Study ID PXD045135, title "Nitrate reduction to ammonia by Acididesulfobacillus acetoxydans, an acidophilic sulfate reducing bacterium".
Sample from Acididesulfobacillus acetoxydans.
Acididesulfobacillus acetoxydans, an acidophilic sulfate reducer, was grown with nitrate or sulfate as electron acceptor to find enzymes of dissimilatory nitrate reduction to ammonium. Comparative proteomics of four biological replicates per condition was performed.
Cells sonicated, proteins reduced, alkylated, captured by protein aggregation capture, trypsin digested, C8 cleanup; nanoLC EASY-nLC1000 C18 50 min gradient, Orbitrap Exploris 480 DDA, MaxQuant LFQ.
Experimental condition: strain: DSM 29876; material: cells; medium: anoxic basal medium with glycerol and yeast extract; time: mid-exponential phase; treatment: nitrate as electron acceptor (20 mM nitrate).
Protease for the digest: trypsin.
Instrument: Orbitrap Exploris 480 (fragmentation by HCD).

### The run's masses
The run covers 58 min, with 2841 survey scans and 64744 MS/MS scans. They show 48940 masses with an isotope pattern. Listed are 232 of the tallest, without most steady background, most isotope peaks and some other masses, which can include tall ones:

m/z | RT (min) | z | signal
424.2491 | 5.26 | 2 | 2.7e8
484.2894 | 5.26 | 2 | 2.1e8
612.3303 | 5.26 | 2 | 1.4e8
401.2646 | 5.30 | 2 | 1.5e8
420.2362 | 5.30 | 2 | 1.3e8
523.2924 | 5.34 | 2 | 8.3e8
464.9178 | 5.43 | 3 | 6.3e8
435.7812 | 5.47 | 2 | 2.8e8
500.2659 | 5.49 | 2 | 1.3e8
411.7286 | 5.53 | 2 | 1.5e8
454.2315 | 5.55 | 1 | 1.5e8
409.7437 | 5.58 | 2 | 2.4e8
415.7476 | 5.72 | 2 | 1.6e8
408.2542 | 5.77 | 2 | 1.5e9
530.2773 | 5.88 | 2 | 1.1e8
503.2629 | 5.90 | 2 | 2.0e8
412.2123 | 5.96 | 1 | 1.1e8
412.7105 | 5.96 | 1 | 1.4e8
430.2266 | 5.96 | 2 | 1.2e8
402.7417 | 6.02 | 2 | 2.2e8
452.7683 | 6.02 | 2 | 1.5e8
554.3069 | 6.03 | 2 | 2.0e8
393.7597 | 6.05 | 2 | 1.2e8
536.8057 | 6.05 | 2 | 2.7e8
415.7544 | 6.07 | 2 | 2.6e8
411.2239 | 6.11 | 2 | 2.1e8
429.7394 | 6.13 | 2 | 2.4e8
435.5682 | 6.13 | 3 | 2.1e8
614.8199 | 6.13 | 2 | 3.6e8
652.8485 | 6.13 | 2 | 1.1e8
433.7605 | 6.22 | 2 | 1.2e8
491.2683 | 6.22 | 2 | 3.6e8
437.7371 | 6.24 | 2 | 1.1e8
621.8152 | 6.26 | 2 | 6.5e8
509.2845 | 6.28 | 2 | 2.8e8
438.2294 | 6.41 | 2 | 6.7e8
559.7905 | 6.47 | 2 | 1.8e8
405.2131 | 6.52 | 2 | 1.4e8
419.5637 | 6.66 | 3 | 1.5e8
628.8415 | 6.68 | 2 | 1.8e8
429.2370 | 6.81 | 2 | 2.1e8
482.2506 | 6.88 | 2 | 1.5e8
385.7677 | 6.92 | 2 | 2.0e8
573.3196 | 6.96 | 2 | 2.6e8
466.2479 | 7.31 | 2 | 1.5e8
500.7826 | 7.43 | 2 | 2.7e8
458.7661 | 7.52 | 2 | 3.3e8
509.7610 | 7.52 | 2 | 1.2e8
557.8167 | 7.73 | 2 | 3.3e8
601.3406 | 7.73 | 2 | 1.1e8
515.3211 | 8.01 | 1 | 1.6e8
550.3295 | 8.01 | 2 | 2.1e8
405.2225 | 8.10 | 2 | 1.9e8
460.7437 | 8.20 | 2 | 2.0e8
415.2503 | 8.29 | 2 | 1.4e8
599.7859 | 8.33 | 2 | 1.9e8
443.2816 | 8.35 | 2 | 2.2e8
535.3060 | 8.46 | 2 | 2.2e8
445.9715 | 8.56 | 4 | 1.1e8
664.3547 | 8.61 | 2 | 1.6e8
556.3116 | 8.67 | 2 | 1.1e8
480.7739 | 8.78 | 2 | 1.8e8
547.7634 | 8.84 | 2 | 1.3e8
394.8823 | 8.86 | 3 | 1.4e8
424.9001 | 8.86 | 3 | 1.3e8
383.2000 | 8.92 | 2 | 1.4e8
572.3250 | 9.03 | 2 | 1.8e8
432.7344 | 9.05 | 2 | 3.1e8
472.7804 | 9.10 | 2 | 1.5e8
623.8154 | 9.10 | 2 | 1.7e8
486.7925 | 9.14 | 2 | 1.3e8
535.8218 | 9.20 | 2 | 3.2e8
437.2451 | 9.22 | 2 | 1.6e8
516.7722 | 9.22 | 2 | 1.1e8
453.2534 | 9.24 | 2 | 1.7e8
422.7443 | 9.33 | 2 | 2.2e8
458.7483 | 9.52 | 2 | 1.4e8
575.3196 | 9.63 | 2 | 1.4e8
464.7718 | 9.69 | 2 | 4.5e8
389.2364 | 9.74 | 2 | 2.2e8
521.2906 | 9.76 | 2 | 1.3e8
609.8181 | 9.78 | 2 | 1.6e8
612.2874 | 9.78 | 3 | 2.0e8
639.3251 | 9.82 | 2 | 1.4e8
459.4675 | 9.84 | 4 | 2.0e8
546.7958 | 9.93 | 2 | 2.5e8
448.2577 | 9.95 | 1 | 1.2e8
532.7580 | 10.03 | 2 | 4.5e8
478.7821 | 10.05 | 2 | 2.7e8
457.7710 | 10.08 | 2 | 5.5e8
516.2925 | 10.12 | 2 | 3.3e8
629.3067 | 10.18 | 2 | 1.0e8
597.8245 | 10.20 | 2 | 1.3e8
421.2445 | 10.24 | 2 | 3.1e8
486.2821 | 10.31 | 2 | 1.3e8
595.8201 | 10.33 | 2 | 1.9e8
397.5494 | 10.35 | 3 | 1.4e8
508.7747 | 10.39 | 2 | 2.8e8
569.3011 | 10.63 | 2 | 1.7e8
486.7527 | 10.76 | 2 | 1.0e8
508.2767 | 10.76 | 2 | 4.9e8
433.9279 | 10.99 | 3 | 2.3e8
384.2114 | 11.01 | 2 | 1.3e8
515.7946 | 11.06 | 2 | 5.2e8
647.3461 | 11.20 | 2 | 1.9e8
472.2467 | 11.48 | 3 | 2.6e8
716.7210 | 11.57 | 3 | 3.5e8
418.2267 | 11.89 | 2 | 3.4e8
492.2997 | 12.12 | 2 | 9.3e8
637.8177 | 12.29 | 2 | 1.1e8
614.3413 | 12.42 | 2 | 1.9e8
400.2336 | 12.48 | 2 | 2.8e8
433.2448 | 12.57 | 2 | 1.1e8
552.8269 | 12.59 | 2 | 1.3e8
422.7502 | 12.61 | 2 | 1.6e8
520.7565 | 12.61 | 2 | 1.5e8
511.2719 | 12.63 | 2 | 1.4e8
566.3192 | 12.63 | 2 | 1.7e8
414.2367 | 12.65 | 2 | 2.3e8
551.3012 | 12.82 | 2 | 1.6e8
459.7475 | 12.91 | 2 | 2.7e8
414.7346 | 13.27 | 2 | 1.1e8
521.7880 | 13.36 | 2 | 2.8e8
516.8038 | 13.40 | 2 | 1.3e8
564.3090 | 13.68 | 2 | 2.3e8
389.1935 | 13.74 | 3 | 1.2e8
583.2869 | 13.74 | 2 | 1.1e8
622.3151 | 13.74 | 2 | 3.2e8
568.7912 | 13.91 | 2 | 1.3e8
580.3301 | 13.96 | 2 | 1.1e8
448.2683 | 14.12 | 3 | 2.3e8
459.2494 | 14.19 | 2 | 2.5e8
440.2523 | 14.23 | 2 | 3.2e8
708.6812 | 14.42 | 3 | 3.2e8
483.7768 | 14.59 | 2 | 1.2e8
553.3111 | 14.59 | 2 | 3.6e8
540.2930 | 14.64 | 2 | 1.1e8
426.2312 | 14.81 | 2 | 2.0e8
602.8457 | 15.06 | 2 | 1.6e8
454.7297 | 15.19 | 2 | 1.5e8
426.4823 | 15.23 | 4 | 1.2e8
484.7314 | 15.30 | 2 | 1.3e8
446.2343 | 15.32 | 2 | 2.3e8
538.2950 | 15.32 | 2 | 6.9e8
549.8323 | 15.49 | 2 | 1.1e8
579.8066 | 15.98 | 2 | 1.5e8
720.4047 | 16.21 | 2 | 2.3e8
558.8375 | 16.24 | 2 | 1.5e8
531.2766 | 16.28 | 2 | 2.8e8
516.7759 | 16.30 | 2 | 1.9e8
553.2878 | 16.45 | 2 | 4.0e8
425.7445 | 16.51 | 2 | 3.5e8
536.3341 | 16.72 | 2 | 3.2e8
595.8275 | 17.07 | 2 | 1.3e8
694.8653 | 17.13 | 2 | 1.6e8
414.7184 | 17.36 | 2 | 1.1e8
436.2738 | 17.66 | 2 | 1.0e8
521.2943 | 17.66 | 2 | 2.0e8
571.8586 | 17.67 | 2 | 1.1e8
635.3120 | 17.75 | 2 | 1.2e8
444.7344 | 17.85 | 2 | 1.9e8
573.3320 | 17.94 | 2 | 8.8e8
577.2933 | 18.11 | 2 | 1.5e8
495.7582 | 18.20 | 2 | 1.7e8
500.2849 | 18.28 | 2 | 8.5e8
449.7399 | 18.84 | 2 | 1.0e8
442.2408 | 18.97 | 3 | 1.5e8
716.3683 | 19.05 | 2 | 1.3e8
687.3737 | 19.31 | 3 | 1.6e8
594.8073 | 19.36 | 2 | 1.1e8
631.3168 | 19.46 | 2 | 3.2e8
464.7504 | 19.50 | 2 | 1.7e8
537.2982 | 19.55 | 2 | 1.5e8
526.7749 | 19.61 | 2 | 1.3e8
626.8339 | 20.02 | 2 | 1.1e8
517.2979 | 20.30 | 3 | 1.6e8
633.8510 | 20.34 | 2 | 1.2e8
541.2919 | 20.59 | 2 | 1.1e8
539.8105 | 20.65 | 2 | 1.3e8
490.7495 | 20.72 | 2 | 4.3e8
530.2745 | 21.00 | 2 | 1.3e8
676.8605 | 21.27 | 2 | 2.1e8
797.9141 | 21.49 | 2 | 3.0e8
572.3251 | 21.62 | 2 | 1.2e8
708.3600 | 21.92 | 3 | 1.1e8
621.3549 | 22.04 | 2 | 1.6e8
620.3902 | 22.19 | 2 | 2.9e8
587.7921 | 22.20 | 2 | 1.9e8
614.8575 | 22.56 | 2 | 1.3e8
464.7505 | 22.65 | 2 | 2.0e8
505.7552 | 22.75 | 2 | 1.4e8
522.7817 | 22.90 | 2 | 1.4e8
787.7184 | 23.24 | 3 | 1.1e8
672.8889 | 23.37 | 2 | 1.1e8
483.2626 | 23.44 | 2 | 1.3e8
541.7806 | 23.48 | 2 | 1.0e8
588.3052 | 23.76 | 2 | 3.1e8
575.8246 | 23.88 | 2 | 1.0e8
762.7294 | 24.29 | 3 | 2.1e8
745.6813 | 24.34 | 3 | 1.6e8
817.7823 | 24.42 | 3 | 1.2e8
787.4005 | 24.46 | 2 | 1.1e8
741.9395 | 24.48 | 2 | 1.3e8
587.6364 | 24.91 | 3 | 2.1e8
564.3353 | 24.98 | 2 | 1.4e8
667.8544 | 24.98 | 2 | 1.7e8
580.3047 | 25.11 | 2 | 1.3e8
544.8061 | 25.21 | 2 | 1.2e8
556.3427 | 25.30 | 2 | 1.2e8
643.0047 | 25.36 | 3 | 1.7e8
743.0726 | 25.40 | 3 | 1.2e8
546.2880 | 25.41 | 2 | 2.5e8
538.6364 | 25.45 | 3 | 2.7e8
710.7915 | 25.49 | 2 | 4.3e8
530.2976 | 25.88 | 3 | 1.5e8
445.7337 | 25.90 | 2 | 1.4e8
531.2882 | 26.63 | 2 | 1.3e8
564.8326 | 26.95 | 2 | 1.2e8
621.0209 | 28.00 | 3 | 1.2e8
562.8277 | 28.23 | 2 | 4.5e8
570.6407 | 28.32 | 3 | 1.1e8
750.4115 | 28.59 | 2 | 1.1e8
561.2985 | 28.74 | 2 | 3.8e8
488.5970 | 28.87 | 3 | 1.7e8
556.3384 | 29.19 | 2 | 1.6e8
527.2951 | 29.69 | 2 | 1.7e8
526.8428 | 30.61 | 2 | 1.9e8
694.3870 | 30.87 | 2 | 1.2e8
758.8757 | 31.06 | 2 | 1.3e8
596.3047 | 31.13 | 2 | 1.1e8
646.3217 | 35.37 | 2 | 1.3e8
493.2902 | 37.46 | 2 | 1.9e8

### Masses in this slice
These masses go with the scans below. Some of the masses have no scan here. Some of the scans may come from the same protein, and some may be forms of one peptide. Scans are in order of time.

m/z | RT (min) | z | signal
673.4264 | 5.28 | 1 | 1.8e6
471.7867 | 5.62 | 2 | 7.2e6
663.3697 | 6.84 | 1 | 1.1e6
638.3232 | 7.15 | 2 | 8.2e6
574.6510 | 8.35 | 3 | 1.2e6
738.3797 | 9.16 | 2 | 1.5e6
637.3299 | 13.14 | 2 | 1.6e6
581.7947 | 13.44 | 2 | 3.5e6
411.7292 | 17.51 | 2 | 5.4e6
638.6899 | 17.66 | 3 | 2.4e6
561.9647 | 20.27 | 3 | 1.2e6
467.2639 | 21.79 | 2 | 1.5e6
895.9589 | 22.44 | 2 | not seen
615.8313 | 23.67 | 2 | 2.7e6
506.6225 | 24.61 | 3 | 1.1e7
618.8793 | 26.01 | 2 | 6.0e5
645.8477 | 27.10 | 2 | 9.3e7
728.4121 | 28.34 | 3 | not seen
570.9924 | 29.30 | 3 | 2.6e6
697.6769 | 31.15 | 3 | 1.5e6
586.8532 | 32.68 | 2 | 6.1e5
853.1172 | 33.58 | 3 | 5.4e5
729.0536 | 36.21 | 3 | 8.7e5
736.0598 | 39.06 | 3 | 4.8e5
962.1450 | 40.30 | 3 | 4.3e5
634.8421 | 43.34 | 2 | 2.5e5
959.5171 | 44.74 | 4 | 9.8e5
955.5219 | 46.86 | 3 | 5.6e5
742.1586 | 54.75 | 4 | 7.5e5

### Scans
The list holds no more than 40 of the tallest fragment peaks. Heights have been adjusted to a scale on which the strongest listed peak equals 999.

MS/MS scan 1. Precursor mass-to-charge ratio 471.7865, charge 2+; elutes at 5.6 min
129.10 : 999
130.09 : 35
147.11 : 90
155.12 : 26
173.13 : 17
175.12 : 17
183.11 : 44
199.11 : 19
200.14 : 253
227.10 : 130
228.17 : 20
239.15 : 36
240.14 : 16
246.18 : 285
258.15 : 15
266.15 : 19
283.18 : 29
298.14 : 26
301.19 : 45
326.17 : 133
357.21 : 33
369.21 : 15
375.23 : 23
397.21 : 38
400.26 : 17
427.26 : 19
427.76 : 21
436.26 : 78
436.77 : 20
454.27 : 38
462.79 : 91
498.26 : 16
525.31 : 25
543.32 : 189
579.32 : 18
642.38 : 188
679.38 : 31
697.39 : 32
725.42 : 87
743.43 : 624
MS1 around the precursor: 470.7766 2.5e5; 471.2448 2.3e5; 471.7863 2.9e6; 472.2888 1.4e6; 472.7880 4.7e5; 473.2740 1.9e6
Sequences that fit:
- AKTVAPEVK	99%
Marked peaks: 129.10: y1-H2O+, 130.09: y1-NH3+, 147.11: y1+, 183.11: b2-NH3+, 199.11: PE-CO internal, 200.14: b2+, 227.10: PE internal, 228.17: y2-H2O+, 246.18: y2+, 283.18: b3-H2O+, 301.19: b3+, 326.17: PEV internal, 357.21: y3-H2O+, 369.21: TVAP internal, 375.23: y3+, 397.21: VAPE internal, 400.26: b4+, 427.26: y8-H2O++, 427.76: y8-NH3++, 436.26: y8++, 454.27: b5-NH3+, 462.79: precursor-H2O++, 525.31: y5-H2O+, 543.32: y5+, 642.38: y6+, 679.38: b7-H2O+, 697.39: b7+, 725.42: y7-H2O+, 743.43: y7+

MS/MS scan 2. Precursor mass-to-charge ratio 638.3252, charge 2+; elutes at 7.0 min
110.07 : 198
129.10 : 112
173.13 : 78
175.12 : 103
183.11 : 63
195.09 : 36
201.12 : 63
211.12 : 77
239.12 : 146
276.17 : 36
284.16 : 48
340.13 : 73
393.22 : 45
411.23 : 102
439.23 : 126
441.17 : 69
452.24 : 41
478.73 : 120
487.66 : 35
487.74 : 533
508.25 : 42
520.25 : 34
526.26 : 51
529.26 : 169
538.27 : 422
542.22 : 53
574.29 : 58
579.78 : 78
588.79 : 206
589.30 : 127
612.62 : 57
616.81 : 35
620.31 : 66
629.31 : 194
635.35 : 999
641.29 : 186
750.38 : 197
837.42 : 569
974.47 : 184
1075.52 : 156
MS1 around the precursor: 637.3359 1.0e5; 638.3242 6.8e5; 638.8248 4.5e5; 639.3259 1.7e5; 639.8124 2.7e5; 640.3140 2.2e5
Sequences that fit:
- VTTHSDPVYTR	99%
Marked peaks: 110.07: immonium H, 173.13: a2+, 175.12: y1+, 183.11: b2-H2O+, 201.12: b2+, 211.12: TH-CO internal, 239.12: TH internal, 276.17: y2+, 284.16: b3-H2O+, 340.13: HSD internal, 411.23: a4+, 439.23: b4+, 441.17: THSD internal, 478.73: y8-H2O++, 487.74: y8++, 508.25: b5-H2O+, 526.26: b5+, 529.26: y9-H2O++, 538.27: y9++, 579.78: y10-H2O++, 588.79: y10++, 635.35: y5+, 641.29: b6+, 750.38: y6+, 837.42: b8+, 974.47: y8+, 1075.52: y9+

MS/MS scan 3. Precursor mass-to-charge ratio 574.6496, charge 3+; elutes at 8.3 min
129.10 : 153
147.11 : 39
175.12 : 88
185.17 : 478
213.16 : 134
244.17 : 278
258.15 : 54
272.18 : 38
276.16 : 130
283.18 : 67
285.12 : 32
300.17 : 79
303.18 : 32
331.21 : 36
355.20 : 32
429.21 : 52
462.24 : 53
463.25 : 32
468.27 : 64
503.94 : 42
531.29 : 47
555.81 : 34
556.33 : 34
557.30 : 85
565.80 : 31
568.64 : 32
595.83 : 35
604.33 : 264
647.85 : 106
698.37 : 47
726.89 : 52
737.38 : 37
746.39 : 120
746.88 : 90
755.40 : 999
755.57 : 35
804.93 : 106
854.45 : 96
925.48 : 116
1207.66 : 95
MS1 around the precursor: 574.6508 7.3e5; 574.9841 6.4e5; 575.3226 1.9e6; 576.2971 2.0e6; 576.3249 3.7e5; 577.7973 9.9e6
Sequences that fit:
- LVGGTSPGKAGTEVHGVR	99%
Marked peaks: 175.12: y1+, 185.17: a2+, 213.16: b2+, 283.18: PGK internal, 331.21: y3+, 463.25: y9++, 468.27: y4+, 503.94: y16+++, 555.81: y11++, 568.64: precursor-H2O+++, 595.83: y12-NH3++, 604.33: y12++, 647.85: y13++, 698.37: y14++, 726.89: y15++, 746.39: y16-H2O++, 746.88: y16-NH3++, 755.40: y16++, 804.93: y17++, 854.45: y8+, 925.48: y9+, 1207.66: y12+

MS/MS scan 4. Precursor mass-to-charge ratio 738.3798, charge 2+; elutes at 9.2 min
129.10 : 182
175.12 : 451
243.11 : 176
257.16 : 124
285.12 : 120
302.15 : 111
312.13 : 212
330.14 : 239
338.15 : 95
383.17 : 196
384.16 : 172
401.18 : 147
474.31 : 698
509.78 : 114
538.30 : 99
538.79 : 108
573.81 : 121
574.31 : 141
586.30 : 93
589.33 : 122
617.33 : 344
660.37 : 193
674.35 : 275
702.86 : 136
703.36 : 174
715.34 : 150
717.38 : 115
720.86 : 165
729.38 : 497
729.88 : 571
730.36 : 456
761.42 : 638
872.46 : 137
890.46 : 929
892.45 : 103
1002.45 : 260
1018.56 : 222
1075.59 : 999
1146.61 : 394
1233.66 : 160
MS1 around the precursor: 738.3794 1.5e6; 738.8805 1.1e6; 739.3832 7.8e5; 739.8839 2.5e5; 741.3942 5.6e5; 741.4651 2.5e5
Sequences that fit:
- AGNSAGKETADSLVR	99%
Marked peaks: 175.12: y1+, 243.11: b3+, 257.16: y2-NH3+, 302.15: a4+, 312.13: b4-H2O+, 330.14: b4+, 383.17: b5-H2O+, 384.16: b5-NH3+, 401.18: b5+, 474.31: y4+, 509.78: y9++, 573.81: y11++, 574.31: y11++ 13C, 586.30: b7+, 589.33: y5+, 617.33: y12++, 660.37: y6+, 674.35: y13++, 702.86: y14++, 703.36: y14++ 13C, 715.34: b8+, 729.38: precursor-H2O++, 729.88: precursor-H2O++ 13C, 761.42: y7+, 872.46: y8-H2O+, 890.46: y8+, 1002.45: b11+, 1018.56: y9+, 1075.59: y10+, 1146.61: y11+, 1233.66: y12+

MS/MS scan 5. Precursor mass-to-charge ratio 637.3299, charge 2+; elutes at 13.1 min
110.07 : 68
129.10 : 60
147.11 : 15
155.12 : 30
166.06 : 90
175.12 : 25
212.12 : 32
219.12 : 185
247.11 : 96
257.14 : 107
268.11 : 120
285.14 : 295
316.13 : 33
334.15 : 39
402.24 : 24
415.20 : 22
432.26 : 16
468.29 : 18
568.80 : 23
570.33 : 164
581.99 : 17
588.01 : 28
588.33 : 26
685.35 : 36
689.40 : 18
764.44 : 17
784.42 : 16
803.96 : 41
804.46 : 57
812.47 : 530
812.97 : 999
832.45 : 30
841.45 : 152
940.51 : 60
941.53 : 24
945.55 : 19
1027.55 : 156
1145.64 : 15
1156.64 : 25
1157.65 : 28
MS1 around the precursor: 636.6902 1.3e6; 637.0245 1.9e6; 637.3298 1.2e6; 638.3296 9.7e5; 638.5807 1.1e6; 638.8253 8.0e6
Sequences that fit:
- M[Oxidation]VSVGVDPAGPTK	99%
Marked peaks: 129.10: y1-H2O+, 147.11: y1+, 219.12: a2+, 247.11: b2+, 316.13: b3-H2O+, 334.15: b3+, 402.24: y4+, 415.20: b4-H2O+, 570.33: y6+, 685.35: y7+, 784.42: y8+, 841.45: y9+, 940.51: y10+, 1027.55: y11+

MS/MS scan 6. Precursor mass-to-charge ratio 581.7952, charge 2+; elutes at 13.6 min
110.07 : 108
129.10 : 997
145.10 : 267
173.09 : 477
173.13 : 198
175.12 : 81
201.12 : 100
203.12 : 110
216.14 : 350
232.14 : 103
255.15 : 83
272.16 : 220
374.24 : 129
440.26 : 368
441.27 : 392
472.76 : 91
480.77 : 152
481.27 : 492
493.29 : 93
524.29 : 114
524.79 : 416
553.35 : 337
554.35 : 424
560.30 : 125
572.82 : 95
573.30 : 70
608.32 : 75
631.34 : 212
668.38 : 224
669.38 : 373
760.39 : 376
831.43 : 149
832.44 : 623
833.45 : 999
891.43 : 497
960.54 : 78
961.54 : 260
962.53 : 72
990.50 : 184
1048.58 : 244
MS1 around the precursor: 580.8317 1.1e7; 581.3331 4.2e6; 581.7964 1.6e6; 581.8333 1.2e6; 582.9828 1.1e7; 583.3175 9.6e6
Sequences that fit:
- TAVMEAADAGVK	99%
Marked peaks: 129.10: y1-H2O+, 145.10: a2+, 173.09: b2+, 272.16: b3+, 374.24: y4+, 560.30: y6+, 631.34: y7+, 760.39: y8+, 891.43: y9+, 990.50: y10+

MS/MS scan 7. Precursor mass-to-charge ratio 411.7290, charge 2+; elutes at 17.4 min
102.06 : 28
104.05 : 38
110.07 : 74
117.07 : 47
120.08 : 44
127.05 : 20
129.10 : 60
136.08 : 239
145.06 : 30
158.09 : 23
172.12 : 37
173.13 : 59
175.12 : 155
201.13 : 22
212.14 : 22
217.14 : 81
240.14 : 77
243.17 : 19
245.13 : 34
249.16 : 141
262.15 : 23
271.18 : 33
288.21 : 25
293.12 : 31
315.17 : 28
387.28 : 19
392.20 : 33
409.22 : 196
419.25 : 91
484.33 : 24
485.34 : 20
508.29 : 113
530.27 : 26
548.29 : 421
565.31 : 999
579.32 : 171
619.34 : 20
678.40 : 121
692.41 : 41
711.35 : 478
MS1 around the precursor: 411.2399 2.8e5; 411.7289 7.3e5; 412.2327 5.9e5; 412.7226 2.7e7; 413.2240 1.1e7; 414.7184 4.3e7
Sequences that fit:
- GSIGVFSR	99%
Marked peaks: 117.07: a2+, 120.08: immonium F, 127.05: b2-H2O+, 145.06: b2+, 158.09: y1-NH3+, 173.13: SI-CO internal, 175.12: y1+, 201.13: SI internal, 240.14: b3-H2O+, 245.13: y2-NH3+, 262.15: y2+, 315.17: b4+, 392.20: y3-NH3+, 409.22: y3+, 508.29: y4+, 548.29: y5-NH3+, 565.31: y5+, 678.40: y6+

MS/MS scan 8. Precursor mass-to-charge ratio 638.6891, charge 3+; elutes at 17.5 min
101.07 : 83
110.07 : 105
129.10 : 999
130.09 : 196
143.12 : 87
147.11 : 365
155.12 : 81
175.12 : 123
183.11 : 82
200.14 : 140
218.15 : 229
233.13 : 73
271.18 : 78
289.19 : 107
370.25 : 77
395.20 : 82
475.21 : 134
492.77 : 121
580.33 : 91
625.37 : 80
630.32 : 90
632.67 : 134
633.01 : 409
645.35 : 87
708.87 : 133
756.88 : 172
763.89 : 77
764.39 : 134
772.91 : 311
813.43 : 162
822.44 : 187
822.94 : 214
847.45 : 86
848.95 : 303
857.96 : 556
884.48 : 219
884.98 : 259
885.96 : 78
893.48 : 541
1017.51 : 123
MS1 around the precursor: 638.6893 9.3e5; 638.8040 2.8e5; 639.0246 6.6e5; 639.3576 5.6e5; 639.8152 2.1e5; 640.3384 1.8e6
Sequences that fit:
- KAAVQQEASSLRNELAAK	99%
Marked peaks: 101.07: immonium Q, 129.10: y1-H2O+, 130.09: y1-NH3+, 147.11: y1+, 183.11: b2-NH3+, 200.14: b2+, 218.15: y2+, 271.18: b3+, 289.19: y3+, 370.25: b4+, 580.33: y11++, 633.01: precursor-NH3+++, 645.35: y6+, 708.87: y13++, 756.88: b14++, 763.89: y14-H2O++, 764.39: y14-NH3++, 772.91: y14++, 813.43: b15++, 822.44: y15++, 822.94: y15++ 13C, 848.95: b16++, 857.96: y16++, 884.48: b17++, 884.98: y17-NH3++, 893.48: y17++

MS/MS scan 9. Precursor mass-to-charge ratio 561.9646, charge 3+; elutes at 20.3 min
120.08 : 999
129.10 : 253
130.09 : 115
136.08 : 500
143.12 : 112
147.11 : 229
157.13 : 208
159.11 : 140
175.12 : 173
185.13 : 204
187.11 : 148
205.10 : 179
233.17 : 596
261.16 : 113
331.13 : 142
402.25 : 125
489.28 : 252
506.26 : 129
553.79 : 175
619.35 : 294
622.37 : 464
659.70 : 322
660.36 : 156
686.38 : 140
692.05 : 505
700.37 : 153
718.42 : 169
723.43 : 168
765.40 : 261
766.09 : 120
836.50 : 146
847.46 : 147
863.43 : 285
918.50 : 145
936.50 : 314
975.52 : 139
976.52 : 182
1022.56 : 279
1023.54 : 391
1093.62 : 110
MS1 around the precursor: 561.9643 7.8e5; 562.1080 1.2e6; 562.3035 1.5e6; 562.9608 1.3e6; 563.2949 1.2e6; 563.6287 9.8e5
Sequences that fit:
- FLSENAGELTPHQLK	99%
Marked peaks: 120.08: immonium F, 129.10: y1-H2O+, 130.09: y1-NH3+, 147.11: y1+, 233.17: a2+, 261.16: b2+, 331.13: SEN internal, 622.37: y5+, 723.43: y6+, 836.50: y7+, 1022.56: y9+, 1093.62: y10+
Probable second peptide in the scan: FGAEVLETTR/2 at m/z 561.80, with 175.12: y1+, 205.10: b2+, 506.26: y4+, 619.35: y5+, 718.42: y6+, 975.52: y9+

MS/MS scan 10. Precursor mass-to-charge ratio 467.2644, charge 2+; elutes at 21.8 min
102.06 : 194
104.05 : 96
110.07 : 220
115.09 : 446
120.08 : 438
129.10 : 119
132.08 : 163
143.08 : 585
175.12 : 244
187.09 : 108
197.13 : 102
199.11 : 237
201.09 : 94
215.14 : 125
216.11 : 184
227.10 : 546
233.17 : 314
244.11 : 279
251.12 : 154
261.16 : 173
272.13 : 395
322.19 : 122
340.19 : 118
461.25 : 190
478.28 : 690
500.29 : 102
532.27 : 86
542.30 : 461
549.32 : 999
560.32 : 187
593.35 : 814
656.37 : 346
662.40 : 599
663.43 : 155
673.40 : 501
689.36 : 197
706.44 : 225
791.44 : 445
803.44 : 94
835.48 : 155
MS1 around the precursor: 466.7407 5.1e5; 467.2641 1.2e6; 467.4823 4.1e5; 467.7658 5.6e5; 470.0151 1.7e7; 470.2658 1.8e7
Sequences that fit:
- AAELAGFVR	99%
Marked peaks: 102.06: immonium E, 115.09: a2+, 120.08: immonium F, 143.08: b2+, 175.12: y1+, 201.09: AE internal, 272.13: b3+, 461.25: y4-NH3+, 478.28: y4+, 549.32: y5+, 662.40: y6+, 791.44: y7+

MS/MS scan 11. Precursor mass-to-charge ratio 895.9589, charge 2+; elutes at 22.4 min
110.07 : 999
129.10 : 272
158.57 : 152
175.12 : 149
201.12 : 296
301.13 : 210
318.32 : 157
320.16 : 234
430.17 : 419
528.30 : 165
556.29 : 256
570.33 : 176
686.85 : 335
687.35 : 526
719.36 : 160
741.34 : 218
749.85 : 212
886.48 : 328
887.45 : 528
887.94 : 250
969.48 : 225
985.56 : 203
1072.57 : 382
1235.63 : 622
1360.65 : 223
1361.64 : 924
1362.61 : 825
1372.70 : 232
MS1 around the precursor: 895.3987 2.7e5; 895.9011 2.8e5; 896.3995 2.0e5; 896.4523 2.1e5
Sequences that fit:
- YGVVHYSVANMPGAVAR	90%
Marked peaks: 110.07: immonium H, 175.12: y1+, 301.13: HY internal, 320.16: b3+, 528.30: a5+, 556.29: b5+, 570.33: y6+, 686.85: y13++, 687.35: y13++ 13C, 719.36: b6+, 886.48: y9+, 887.45: precursor-NH3++, 1072.57: y11+, 1235.63: y12+, 1372.70: y13+

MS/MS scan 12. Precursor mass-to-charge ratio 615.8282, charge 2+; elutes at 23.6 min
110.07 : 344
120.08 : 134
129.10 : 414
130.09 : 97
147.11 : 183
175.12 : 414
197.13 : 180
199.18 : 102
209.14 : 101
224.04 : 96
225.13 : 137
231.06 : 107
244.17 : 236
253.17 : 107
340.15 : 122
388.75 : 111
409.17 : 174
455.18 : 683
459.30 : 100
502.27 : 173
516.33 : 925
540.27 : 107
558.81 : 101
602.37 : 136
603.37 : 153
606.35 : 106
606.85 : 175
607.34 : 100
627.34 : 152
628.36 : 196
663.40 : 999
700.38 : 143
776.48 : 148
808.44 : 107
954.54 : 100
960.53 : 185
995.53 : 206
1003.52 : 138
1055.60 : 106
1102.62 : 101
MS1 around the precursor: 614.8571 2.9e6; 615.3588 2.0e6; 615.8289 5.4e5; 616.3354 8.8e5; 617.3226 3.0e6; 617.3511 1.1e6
Sequences that fit:
- [Glu->pyro-Glu]-EIDDLFGGRVK	75%
Marked peaks: 120.08: immonium F, 129.10: y1-H2O+, 130.09: y1-NH3+, 147.11: y1+, 197.13: a2+, 225.13: b2+, 231.06: DD internal, 340.15: b3+, 388.75: y7++, 455.18: b4+, 459.30: y4+, 516.33: y5+, 663.40: y6+, 776.48: y7+

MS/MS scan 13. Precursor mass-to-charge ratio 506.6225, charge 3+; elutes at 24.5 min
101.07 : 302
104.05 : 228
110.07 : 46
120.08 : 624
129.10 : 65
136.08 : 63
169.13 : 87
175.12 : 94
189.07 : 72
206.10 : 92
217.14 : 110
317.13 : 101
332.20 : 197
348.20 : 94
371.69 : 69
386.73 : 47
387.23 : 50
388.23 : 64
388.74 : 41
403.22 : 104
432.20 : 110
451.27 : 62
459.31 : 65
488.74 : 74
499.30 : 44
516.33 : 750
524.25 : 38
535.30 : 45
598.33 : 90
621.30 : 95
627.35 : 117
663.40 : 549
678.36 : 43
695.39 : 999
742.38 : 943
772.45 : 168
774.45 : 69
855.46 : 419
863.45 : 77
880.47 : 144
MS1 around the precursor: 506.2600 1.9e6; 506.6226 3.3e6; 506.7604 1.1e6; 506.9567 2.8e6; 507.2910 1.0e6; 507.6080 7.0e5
Sequences that fit:
- LREIDDLFGGRVK	90%
Marked peaks: 120.08: immonium F, 129.10: y1-H2O+, 332.20: y6++, 371.69: b6++, 388.74: y7++, 459.31: y4+, 499.30: y5-NH3+, 516.33: y5+, 627.35: b5+, 663.40: y6+, 742.38: b6+, 855.46: b7+
Probable second peptide in the scan: MGQPFYLR/2 at m/z 506.26, with 175.12: y1+, 189.07: b2+, 317.13: b3+, 451.27: y3+, 695.39: y5+, 880.47: y7+

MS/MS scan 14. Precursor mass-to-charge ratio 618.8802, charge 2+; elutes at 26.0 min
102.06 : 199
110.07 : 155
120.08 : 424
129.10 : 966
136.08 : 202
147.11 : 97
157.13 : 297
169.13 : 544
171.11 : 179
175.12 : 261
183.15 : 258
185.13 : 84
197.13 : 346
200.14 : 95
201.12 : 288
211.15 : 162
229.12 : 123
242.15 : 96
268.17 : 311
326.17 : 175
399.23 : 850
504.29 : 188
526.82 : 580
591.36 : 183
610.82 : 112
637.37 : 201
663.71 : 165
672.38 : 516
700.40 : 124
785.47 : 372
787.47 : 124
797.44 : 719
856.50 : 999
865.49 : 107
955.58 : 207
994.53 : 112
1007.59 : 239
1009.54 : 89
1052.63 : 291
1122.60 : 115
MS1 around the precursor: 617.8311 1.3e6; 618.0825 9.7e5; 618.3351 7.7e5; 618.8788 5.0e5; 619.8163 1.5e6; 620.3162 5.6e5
Sequences that fit:
- AIPVALGNNVLR	99%
Marked peaks: 157.13: a2+, 175.12: y1+, 185.13: b2+, 242.15: ALG internal, 268.17: PVA internal, 526.82: y10++, 672.38: y6+, 785.47: y7+, 856.50: y8+, 955.58: y9+, 1052.63: y10+

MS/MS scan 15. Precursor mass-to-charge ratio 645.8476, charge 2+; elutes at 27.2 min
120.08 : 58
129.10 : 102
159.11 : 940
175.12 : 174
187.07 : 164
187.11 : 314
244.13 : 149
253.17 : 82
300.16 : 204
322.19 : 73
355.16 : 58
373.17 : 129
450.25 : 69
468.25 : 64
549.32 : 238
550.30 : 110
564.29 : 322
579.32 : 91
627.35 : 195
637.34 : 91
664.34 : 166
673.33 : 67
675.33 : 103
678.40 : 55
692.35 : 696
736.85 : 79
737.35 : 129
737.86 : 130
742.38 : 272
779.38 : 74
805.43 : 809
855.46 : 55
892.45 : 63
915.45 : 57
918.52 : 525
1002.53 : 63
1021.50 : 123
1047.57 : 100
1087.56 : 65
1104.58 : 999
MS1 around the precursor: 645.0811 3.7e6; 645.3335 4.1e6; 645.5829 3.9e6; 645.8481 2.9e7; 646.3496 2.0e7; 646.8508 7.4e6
Relative to scan 13, the neutral mass is about 227.17 Da lighter. Recurring here: scan 13's b5+, b6+ and b7+.
Sequences that fit:
- LREIDDLFGGR	99%
Marked peaks: 120.08: immonium F, 175.12: y1+, 253.17: b2-NH3+, 549.32: y5+, 627.35: b5+, 637.34: precursor-NH3++, 664.34: y6+, 742.38: b6+, 855.46: b7+, 892.45: y8+, 1002.53: b8+, 1021.50: y9+
Probable second peptide in the scan: SVGELLQNQFR/2 at m/z 645.84, with 187.11: b2+, 244.13: b3+, 322.19: y2+, 373.17: b4+, 450.25: y3+, 564.29: y4+, 692.35: y5+, 805.43: y6+, 918.52: y7+, 1047.57: y8+, 1104.58: y9+

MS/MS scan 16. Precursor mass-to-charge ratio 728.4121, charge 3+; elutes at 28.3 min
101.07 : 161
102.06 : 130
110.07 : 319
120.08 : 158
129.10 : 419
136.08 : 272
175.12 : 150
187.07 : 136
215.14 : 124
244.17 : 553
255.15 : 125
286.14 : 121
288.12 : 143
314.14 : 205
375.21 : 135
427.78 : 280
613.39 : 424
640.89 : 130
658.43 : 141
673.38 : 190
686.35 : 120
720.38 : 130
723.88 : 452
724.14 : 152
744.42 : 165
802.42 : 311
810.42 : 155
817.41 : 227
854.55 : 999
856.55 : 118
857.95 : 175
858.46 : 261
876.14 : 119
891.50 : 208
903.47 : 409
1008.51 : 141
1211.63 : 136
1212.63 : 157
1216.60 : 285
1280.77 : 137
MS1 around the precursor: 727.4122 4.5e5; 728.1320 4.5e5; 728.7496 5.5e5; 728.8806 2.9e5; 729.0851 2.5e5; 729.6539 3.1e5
Sequences that fit:
- RAGGFIAETPTDIPVILREK	90%
Marked peaks: 102.06: immonium E, 120.08: immonium F, 129.10: y1-H2O+, 314.14: PTD internal, 375.21: GGFI internal, 427.78: y7++, 640.89: y11++, 658.43: y5+, 673.38: b7+, 802.42: b8+, 854.55: y7+, 903.47: b9+, 1216.60: b12+, 1280.77: y11+

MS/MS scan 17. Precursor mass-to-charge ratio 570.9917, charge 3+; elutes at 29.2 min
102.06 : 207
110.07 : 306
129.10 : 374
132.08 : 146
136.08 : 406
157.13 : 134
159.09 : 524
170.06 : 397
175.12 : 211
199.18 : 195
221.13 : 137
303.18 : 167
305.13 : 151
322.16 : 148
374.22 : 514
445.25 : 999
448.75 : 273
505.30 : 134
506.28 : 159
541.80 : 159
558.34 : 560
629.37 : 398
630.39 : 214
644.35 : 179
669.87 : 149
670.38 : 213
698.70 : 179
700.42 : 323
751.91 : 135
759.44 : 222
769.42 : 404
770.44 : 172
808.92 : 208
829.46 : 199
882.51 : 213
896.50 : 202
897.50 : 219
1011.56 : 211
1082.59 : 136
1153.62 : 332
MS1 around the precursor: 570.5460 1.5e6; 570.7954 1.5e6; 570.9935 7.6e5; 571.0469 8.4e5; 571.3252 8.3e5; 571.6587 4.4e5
Sequences that fit:
- LIREQELEAALAAAGR	99%
Marked peaks: 102.06: immonium E, 175.12: y1+, 199.18: a2+, 303.18: y3+, 374.22: y4+, 445.25: y5+, 506.28: b8++, 541.80: b9++, 558.34: y6+, 629.37: y7+, 700.42: y8+, 769.42: b6+, 829.46: y9+, 882.51: b7+, 1011.56: b8+, 1082.59: b9+, 1153.62: b10+

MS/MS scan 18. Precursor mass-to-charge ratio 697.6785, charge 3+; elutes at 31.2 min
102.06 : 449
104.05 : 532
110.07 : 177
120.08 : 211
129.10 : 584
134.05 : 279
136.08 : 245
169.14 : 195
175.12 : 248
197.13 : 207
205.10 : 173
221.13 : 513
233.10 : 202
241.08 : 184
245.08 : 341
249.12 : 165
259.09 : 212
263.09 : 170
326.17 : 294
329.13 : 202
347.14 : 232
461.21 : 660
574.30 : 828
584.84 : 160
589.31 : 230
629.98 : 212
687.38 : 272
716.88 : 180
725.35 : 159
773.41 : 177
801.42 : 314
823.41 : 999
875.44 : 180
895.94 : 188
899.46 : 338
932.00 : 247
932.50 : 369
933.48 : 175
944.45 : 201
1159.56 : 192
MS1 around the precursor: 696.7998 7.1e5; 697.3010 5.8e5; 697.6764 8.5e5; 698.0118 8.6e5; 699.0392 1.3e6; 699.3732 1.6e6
Sequences that fit:
- KMTNVPVEMEMNLLGNDR	90%
Marked peaks: 102.06: immonium E, 104.05: immonium M, 175.12: y1+, 326.17: PVE internal, 329.13: MTN-H2O internal, 347.14: MTN internal, 461.21: y4+, 574.30: b5+, 687.38: y6+, 801.42: y7+, 899.46: b8+, 1159.56: b10+

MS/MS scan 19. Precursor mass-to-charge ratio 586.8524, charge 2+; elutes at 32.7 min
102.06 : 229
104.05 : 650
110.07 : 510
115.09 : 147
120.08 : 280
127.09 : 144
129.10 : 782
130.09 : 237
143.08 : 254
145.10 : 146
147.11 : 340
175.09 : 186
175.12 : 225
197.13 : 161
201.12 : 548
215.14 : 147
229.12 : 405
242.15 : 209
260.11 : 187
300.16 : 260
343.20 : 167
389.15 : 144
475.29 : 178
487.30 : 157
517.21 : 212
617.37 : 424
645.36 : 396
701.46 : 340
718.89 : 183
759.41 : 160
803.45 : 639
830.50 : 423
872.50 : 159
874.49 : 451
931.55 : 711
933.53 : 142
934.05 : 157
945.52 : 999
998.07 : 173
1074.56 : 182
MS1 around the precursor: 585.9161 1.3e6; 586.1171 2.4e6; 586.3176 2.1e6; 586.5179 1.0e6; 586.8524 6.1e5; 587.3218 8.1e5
Sequences that fit:
- AAVTEIISALGK	99%
Marked peaks: 102.06: immonium E, 115.09: a2+, 129.10: y1-H2O+, 130.09: y1-NH3+, 143.08: b2+, 147.11: y1+, 242.15: b3+, 343.20: b4+, 475.29: y5+, 701.46: y7+, 830.50: y8+, 931.55: y9+

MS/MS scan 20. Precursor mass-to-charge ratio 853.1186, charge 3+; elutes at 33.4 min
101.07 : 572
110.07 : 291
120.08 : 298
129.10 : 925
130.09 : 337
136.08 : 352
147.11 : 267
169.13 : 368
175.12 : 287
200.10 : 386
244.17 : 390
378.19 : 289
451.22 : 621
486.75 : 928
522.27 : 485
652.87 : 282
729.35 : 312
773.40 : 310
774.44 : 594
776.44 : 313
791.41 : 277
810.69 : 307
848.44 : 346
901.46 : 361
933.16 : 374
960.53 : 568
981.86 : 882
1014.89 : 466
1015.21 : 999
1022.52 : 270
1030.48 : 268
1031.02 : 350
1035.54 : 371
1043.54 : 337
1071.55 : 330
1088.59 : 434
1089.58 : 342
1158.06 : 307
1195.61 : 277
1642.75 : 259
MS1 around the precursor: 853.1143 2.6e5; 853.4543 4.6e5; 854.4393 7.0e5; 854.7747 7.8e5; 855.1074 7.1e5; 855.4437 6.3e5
Sequences that fit:
- QQTQSSLQAAVAQQQSVLDQLSAK	60%
Marked peaks: 101.07: a1+, 129.10: y1-H2O+, 130.09: y1-NH3+, 147.11: y1+, 774.44: y7+, 960.53: y9+, 1071.55: y10-NH3+, 1088.59: y10+, 1195.61: b12-H2O+

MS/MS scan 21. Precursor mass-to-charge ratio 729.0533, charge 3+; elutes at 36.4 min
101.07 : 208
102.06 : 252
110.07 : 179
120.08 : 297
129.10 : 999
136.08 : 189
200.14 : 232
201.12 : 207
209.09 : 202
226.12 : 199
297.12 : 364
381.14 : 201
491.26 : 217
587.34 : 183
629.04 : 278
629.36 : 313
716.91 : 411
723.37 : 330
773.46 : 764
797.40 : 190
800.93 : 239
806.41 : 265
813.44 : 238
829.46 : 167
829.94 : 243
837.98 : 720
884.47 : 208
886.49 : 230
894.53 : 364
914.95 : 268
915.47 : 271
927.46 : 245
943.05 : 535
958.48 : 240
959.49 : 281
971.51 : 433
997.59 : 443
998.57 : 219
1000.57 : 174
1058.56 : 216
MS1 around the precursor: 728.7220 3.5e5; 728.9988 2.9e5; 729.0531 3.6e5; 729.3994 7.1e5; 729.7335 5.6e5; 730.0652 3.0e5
Sequences that fit:
- EGQVLFTYLHLAPEPELTK	90%
Marked peaks: 101.07: immonium Q, 102.06: a1+, 110.07: immonium H, 120.08: immonium F, 129.10: y1-H2O+, 136.08: immonium Y, 297.12: b3-H2O+, 587.34: y5+, 723.37: precursor-NH3+++, 813.44: y7+, 829.94: y14++, 884.47: y8+

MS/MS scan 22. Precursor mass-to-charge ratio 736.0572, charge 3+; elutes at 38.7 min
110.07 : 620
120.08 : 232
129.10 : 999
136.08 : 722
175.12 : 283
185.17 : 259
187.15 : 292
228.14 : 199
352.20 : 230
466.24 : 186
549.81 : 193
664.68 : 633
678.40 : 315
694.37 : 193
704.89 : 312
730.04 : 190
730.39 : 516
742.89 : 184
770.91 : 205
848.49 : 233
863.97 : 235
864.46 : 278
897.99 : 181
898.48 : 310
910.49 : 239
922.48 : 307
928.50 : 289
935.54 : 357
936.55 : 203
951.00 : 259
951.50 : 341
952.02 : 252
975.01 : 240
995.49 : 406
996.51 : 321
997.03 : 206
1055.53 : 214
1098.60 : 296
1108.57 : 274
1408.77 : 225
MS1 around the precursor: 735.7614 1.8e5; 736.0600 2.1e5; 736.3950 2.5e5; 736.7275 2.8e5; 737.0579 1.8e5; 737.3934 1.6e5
Sequences that fit:
- TIHQELSGELYSAVKEFVR	99%
Marked peaks: 110.07: immonium H, 120.08: immonium F, 136.08: immonium Y, 175.12: y1+, 187.15: a2+, 352.20: b3+, 549.81: y9++, 664.68: y17+++, 678.40: y5+, 730.04: precursor-H2O+++, 730.39: precursor-NH3+++, 742.89: y13++, 848.49: y7+, 863.97: y15++, 935.54: y8+, 995.49: b9+, 996.51: y17++, 1098.60: y9+, 1108.57: b10+

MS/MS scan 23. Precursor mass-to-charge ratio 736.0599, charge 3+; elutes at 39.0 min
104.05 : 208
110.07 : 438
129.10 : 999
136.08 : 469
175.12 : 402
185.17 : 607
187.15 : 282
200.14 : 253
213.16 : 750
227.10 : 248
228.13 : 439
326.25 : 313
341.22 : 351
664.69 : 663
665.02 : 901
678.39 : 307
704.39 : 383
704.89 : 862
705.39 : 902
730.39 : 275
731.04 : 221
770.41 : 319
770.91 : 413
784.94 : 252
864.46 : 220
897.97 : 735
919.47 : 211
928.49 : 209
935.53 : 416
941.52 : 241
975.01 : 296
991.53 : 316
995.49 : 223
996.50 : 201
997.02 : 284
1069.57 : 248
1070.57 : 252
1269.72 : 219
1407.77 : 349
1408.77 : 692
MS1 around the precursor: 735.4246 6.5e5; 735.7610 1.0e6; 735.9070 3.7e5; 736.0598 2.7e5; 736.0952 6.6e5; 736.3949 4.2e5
Same precursor as scan 22 and at about the same time. Recurring here: that scan's b9+, y1+, y5+, y8+ and y17++.
Sequences that fit:
- TIHQELSGELYSAVKEFVR	90%
Marked peaks: 110.07: immonium H, 136.08: immonium Y, 175.12: y1+, 187.15: a2+, 678.39: y5+, 704.39: b6-H2O+, 730.39: precursor-NH3+++, 919.47: y16-NH3++, 935.53: y8+, 995.49: b9+, 996.50: y17++

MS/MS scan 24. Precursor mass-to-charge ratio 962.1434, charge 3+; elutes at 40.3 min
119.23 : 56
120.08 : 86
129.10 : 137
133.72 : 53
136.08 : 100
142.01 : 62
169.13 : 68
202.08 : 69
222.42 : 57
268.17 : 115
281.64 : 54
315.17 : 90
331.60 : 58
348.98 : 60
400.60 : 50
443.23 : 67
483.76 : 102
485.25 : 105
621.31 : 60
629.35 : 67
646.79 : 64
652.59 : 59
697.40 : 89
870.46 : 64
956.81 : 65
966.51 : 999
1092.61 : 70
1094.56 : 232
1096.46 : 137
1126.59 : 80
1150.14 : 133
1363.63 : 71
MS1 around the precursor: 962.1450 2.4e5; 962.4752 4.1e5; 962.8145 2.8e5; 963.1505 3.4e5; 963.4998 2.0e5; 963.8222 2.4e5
Sequences that fit:
- TSESQFTEGEPVALSNLQPGDLVFYR	60%
Marked peaks: 120.08: immonium F, 136.08: immonium Y, 202.08: SN internal, 268.17: PVA internal, 315.17: LSN internal, 443.23: SNLQ internal, 483.76: y8++, 485.25: y3+, 697.40: y5+, 966.51: y8+, 1094.56: y9+, 1096.46: b10+, 1363.63: b13+

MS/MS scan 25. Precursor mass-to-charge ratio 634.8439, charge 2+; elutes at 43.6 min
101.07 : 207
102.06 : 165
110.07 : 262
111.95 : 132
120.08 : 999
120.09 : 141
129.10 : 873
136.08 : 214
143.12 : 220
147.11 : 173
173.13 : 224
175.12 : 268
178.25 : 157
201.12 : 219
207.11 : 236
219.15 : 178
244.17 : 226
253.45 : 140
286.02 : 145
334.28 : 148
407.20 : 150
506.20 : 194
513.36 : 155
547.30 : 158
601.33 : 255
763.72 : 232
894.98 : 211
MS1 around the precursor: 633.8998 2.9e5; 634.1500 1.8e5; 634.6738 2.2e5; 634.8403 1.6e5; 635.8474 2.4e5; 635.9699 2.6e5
Sequences that fit: unknown

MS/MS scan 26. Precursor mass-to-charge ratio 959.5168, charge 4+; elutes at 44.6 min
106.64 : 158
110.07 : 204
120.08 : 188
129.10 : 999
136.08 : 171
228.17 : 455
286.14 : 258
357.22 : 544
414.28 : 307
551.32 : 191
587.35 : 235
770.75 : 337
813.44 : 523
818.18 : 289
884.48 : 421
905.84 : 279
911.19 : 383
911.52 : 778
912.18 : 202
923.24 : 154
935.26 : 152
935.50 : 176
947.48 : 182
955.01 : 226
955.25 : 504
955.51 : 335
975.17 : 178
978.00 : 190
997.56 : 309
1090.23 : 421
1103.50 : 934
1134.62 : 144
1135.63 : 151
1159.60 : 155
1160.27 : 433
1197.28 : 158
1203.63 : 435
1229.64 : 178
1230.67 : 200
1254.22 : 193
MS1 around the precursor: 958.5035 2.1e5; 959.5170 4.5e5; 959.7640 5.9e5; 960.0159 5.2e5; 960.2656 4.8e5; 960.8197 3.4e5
Relative to scan 21, the neutral mass is about 1649.90 Da heavier. Recurring here: scan 21's y5+, y7+ and y8+.
Sequences that fit:
- VKEPLPQEYQYFKEGQVLFTYLHLAPEPELTK	90%
Marked peaks: 110.07: immonium H, 120.08: immonium F, 129.10: y1-H2O+, 136.08: immonium Y, 228.17: b2+, 357.22: b3+, 587.35: y5+, 813.44: y7+, 884.48: y8+, 955.01: precursor-H2O++++, 955.25: precursor-NH3++++, 955.51: precursor-NH3++++ 13C, 997.56: y9+, 1090.23: y27+++, 1134.62: y10+, 1135.63: y10+ 13C, 1160.27: y29+++, 1230.67: y21++

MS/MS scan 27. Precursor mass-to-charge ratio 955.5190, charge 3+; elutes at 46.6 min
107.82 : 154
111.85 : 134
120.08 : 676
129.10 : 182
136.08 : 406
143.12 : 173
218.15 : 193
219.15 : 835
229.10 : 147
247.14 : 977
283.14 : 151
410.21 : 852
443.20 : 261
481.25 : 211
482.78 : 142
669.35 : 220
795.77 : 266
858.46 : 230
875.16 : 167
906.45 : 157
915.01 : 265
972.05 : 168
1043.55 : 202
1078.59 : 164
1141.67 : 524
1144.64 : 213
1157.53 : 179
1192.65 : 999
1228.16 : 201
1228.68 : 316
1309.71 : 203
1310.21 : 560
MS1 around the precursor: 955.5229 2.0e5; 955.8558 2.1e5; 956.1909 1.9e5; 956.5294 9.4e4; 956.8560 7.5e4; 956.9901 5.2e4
Sequences that fit:
- VFYAPMDVLLSETEKPQPDILFIAK	90%
Marked peaks: 120.08: immonium F, 129.10: y1-H2O+, 136.08: immonium Y, 218.15: y2+, 219.15: a2+, 247.14: b2+, 410.21: b3+, 443.20: PMDV internal, 481.25: b4+, 858.46: y15++, 915.01: y16++, 1078.59: y19++, 1141.67: y10+, 1192.65: y21++, 1228.16: y22++, 1309.71: y23++, 1310.21: y23++ 13C

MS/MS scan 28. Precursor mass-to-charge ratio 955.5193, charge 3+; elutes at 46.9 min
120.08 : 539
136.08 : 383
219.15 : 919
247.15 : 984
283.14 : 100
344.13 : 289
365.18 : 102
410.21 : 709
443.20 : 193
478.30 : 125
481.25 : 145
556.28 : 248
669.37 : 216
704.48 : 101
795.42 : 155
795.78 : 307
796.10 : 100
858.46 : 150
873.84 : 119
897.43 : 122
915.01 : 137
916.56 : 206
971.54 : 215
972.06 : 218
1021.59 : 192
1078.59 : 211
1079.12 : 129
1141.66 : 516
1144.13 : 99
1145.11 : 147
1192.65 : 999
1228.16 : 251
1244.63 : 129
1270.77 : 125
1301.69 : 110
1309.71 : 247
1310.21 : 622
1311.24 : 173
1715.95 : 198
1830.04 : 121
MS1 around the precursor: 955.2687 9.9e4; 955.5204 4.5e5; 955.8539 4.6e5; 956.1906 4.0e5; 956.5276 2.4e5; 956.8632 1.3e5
Same precursor as scan 27 and at about the same time. Shared peaks include scan 27's b4+, y10+, y15++, y16++, y19++, y21++, y22++ and y23++.
Sequences that fit:
- VFYAPMDVLLSETEKPQPDILFIAK	99%
Marked peaks: 120.08: immonium F, 136.08: immonium Y, 219.15: a2+, 247.15: b2+, 344.13: PMD internal, 410.21: b3+, 443.20: PMDV internal, 478.30: y4+, 481.25: b4+, 556.28: PMDVL internal, 669.37: PMDVLL internal, 704.48: y6+, 858.46: y15++, 915.01: y16++, 916.56: y8+, 971.54: y17++, 1078.59: y19++, 1141.66: y10+, 1144.13: y20++, 1192.65: y21++, 1228.16: y22++, 1309.71: y23++, 1310.21: y23++ 13C, 1715.95: y15+

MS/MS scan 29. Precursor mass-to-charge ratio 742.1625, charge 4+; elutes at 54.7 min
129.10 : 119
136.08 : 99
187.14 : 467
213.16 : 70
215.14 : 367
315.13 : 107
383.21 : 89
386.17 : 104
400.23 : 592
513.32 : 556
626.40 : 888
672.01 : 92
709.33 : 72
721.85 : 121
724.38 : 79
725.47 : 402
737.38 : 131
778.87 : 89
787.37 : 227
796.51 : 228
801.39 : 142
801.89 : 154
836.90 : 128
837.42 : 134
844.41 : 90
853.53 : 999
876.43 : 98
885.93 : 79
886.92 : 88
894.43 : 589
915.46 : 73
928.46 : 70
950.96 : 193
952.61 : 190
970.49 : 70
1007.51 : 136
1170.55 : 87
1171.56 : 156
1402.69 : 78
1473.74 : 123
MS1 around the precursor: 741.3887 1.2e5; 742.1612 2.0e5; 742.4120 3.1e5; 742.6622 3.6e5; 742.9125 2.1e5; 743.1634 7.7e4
Sequences that fit:
- TLMSNAYNLAHSVAQADLLVGAVLIPGAR	99%
Marked peaks: 136.08: immonium Y, 187.14: a2+, 213.16: LV internal, 215.14: b2+, 315.13: QAD internal, 383.21: y4-NH3+, 386.17: AQAD internal, 400.23: y4+, 513.32: y5+, 626.40: y6+, 725.47: y7+, 796.51: y8+, 801.39: b15++, 801.89: b15++ 13C, 836.90: b16++, 853.53: y9+, 894.43: b17++, 950.96: b18++, 952.61: y10+, 1007.51: b19++, 1402.69: b13+, 1473.74: b14+

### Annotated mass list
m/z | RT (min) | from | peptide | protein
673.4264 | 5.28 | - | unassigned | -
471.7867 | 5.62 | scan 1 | AKTVAPEVK | Uncharacterized protein (A0A8S0XC10)
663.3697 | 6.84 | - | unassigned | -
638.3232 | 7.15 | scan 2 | VTTHSDPVYTR | Alanine dehydrogenase (A0A8S0WGR0)
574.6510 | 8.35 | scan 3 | LVGGTSPGKAGTEVHGVR | Succinate-CoA ligase (ADP-forming) (A0A8S0W4H0)
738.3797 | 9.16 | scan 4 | AGNSAGKETADSLVR | Oxidoreductase domain protein (A0A8S0WW90)
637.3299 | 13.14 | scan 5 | M[Oxidation]VSVGVDPAGPTK | Uncharacterized protein (A0A8S0XC10)
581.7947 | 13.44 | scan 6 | TAVMEAADAGVK | Succinate-CoA ligase (ADP-forming) (A0A8S0W4H0)
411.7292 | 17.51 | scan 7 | GSIGVFSR | Succinate-CoA ligase (ADP-forming) (A0A8S0W4H0)
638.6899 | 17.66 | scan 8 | KAAVQQEASSLRNELAAK | NlpC/P60 family (A0A8S0W3F5)
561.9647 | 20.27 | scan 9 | FLSENAGELTPHQLK | Uncharacterized protein (A0A8S0VXD1)
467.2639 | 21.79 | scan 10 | AAELAGFVR | NlpC/P60 family (A0A8S0W3F5)
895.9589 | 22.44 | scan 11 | YGVVHYSVANMPGAVAR | Alanine dehydrogenase (A0A8S0WGR0)
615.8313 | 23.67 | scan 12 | [Glu->pyro-Glu]-EIDDLFGGRVK (uncertain) | Alanine dehydrogenase (A0A8S0WGR0), if the peptide is right
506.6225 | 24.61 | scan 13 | LREIDDLFGGRVK | Alanine dehydrogenase (A0A8S0WGR0)
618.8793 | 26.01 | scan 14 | AIPVALGNNVLR | Type II secretion system protein E (A0A8S0VX53)
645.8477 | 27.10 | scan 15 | LREIDDLFGGR | Alanine dehydrogenase (A0A8S0WGR0)
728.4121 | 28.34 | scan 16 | RAGGFIAETPTDIPVILREK | Succinate-CoA ligase (ADP-forming) (A0A8S0W4H0)
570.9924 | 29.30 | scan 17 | LIREQELEAALAAAGR | NlpC/P60 family (A0A8S0W3F5)
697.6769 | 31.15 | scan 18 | KMTNVPVEMEMNLLGNDR | Uncharacterized protein (A0A8S0XC10)
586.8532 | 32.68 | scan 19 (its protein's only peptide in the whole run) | AAVTEIISALGK | priA (rests on one peptide)
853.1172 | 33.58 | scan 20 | QQTQSSLQAAVAQQQSVLDQLSAK (uncertain) | NlpC/P60 family (A0A8S0W3F5), if the peptide is right
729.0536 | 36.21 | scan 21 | EGQVLFTYLHLAPEPELTK | Alanine dehydrogenase (A0A8S0WGR0)
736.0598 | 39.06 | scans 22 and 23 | TIHQELSGELYSAVKEFVR | Restriction endonuclease type II-like (A0A8S0WEW8)
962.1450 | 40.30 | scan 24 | TSESQFTEGEPVALSNLQPGDLVFYR (uncertain) | NlpC/P60 family (A0A8S0W3F5), if the peptide is right
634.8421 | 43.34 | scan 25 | unassigned | -
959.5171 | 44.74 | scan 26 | VKEPLPQEYQYFKEGQVLFTYLHLAPEPELTK | Alanine dehydrogenase (A0A8S0WGR0)
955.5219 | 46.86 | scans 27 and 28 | VFYAPMDVLLSETEKPQPDILFIAK | Restriction endonuclease type II-like (A0A8S0WEW8)
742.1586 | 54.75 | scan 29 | TLMSNAYNLAHSVAQADLLVGAVLIPGAR | Alanine dehydrogenase (A0A8S0WGR0)

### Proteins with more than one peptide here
- Scans 1, 5 and 18: 3 peptides of Uncharacterized protein (DEACI_2526, A0A8S0XC10). These scans cover residues 40-61 and 94-111 of its 187 residues.
- Scans 2, 11, 13, 15, 21, 26 and 29: 7 peptides of Alanine dehydrogenase (DEACI_2540, A0A8S0WGR0). These scans cover residues 73-104, 203-244 and 280-307 of its 371 residues. Scan 12 may belong here too.
- Scans 3, 6, 7 and 16: 4 peptides of Succinate-CoA ligase (ADP-forming) (DEACI_2823, A0A8S0W4H0). These scans cover residues 35-52, 81-92, 153-160 and 276-295 of its 298 residues.
- Scans 8, 10 and 17: 3 peptides of NlpC/P60 family (DEACI_1563, A0A8S0W3F5). These scans cover residues 132-140, 195-212 and 257-272 of its 414 residues. Scans 20 and 24 may belong here too.
- Scans 22, 23, 27 and 28: 2 peptides of Restriction endonuclease type II-like (DEACI_1075, A0A8S0WEW8). These scans cover residues 41-59 and 66-90 of its 191 residues.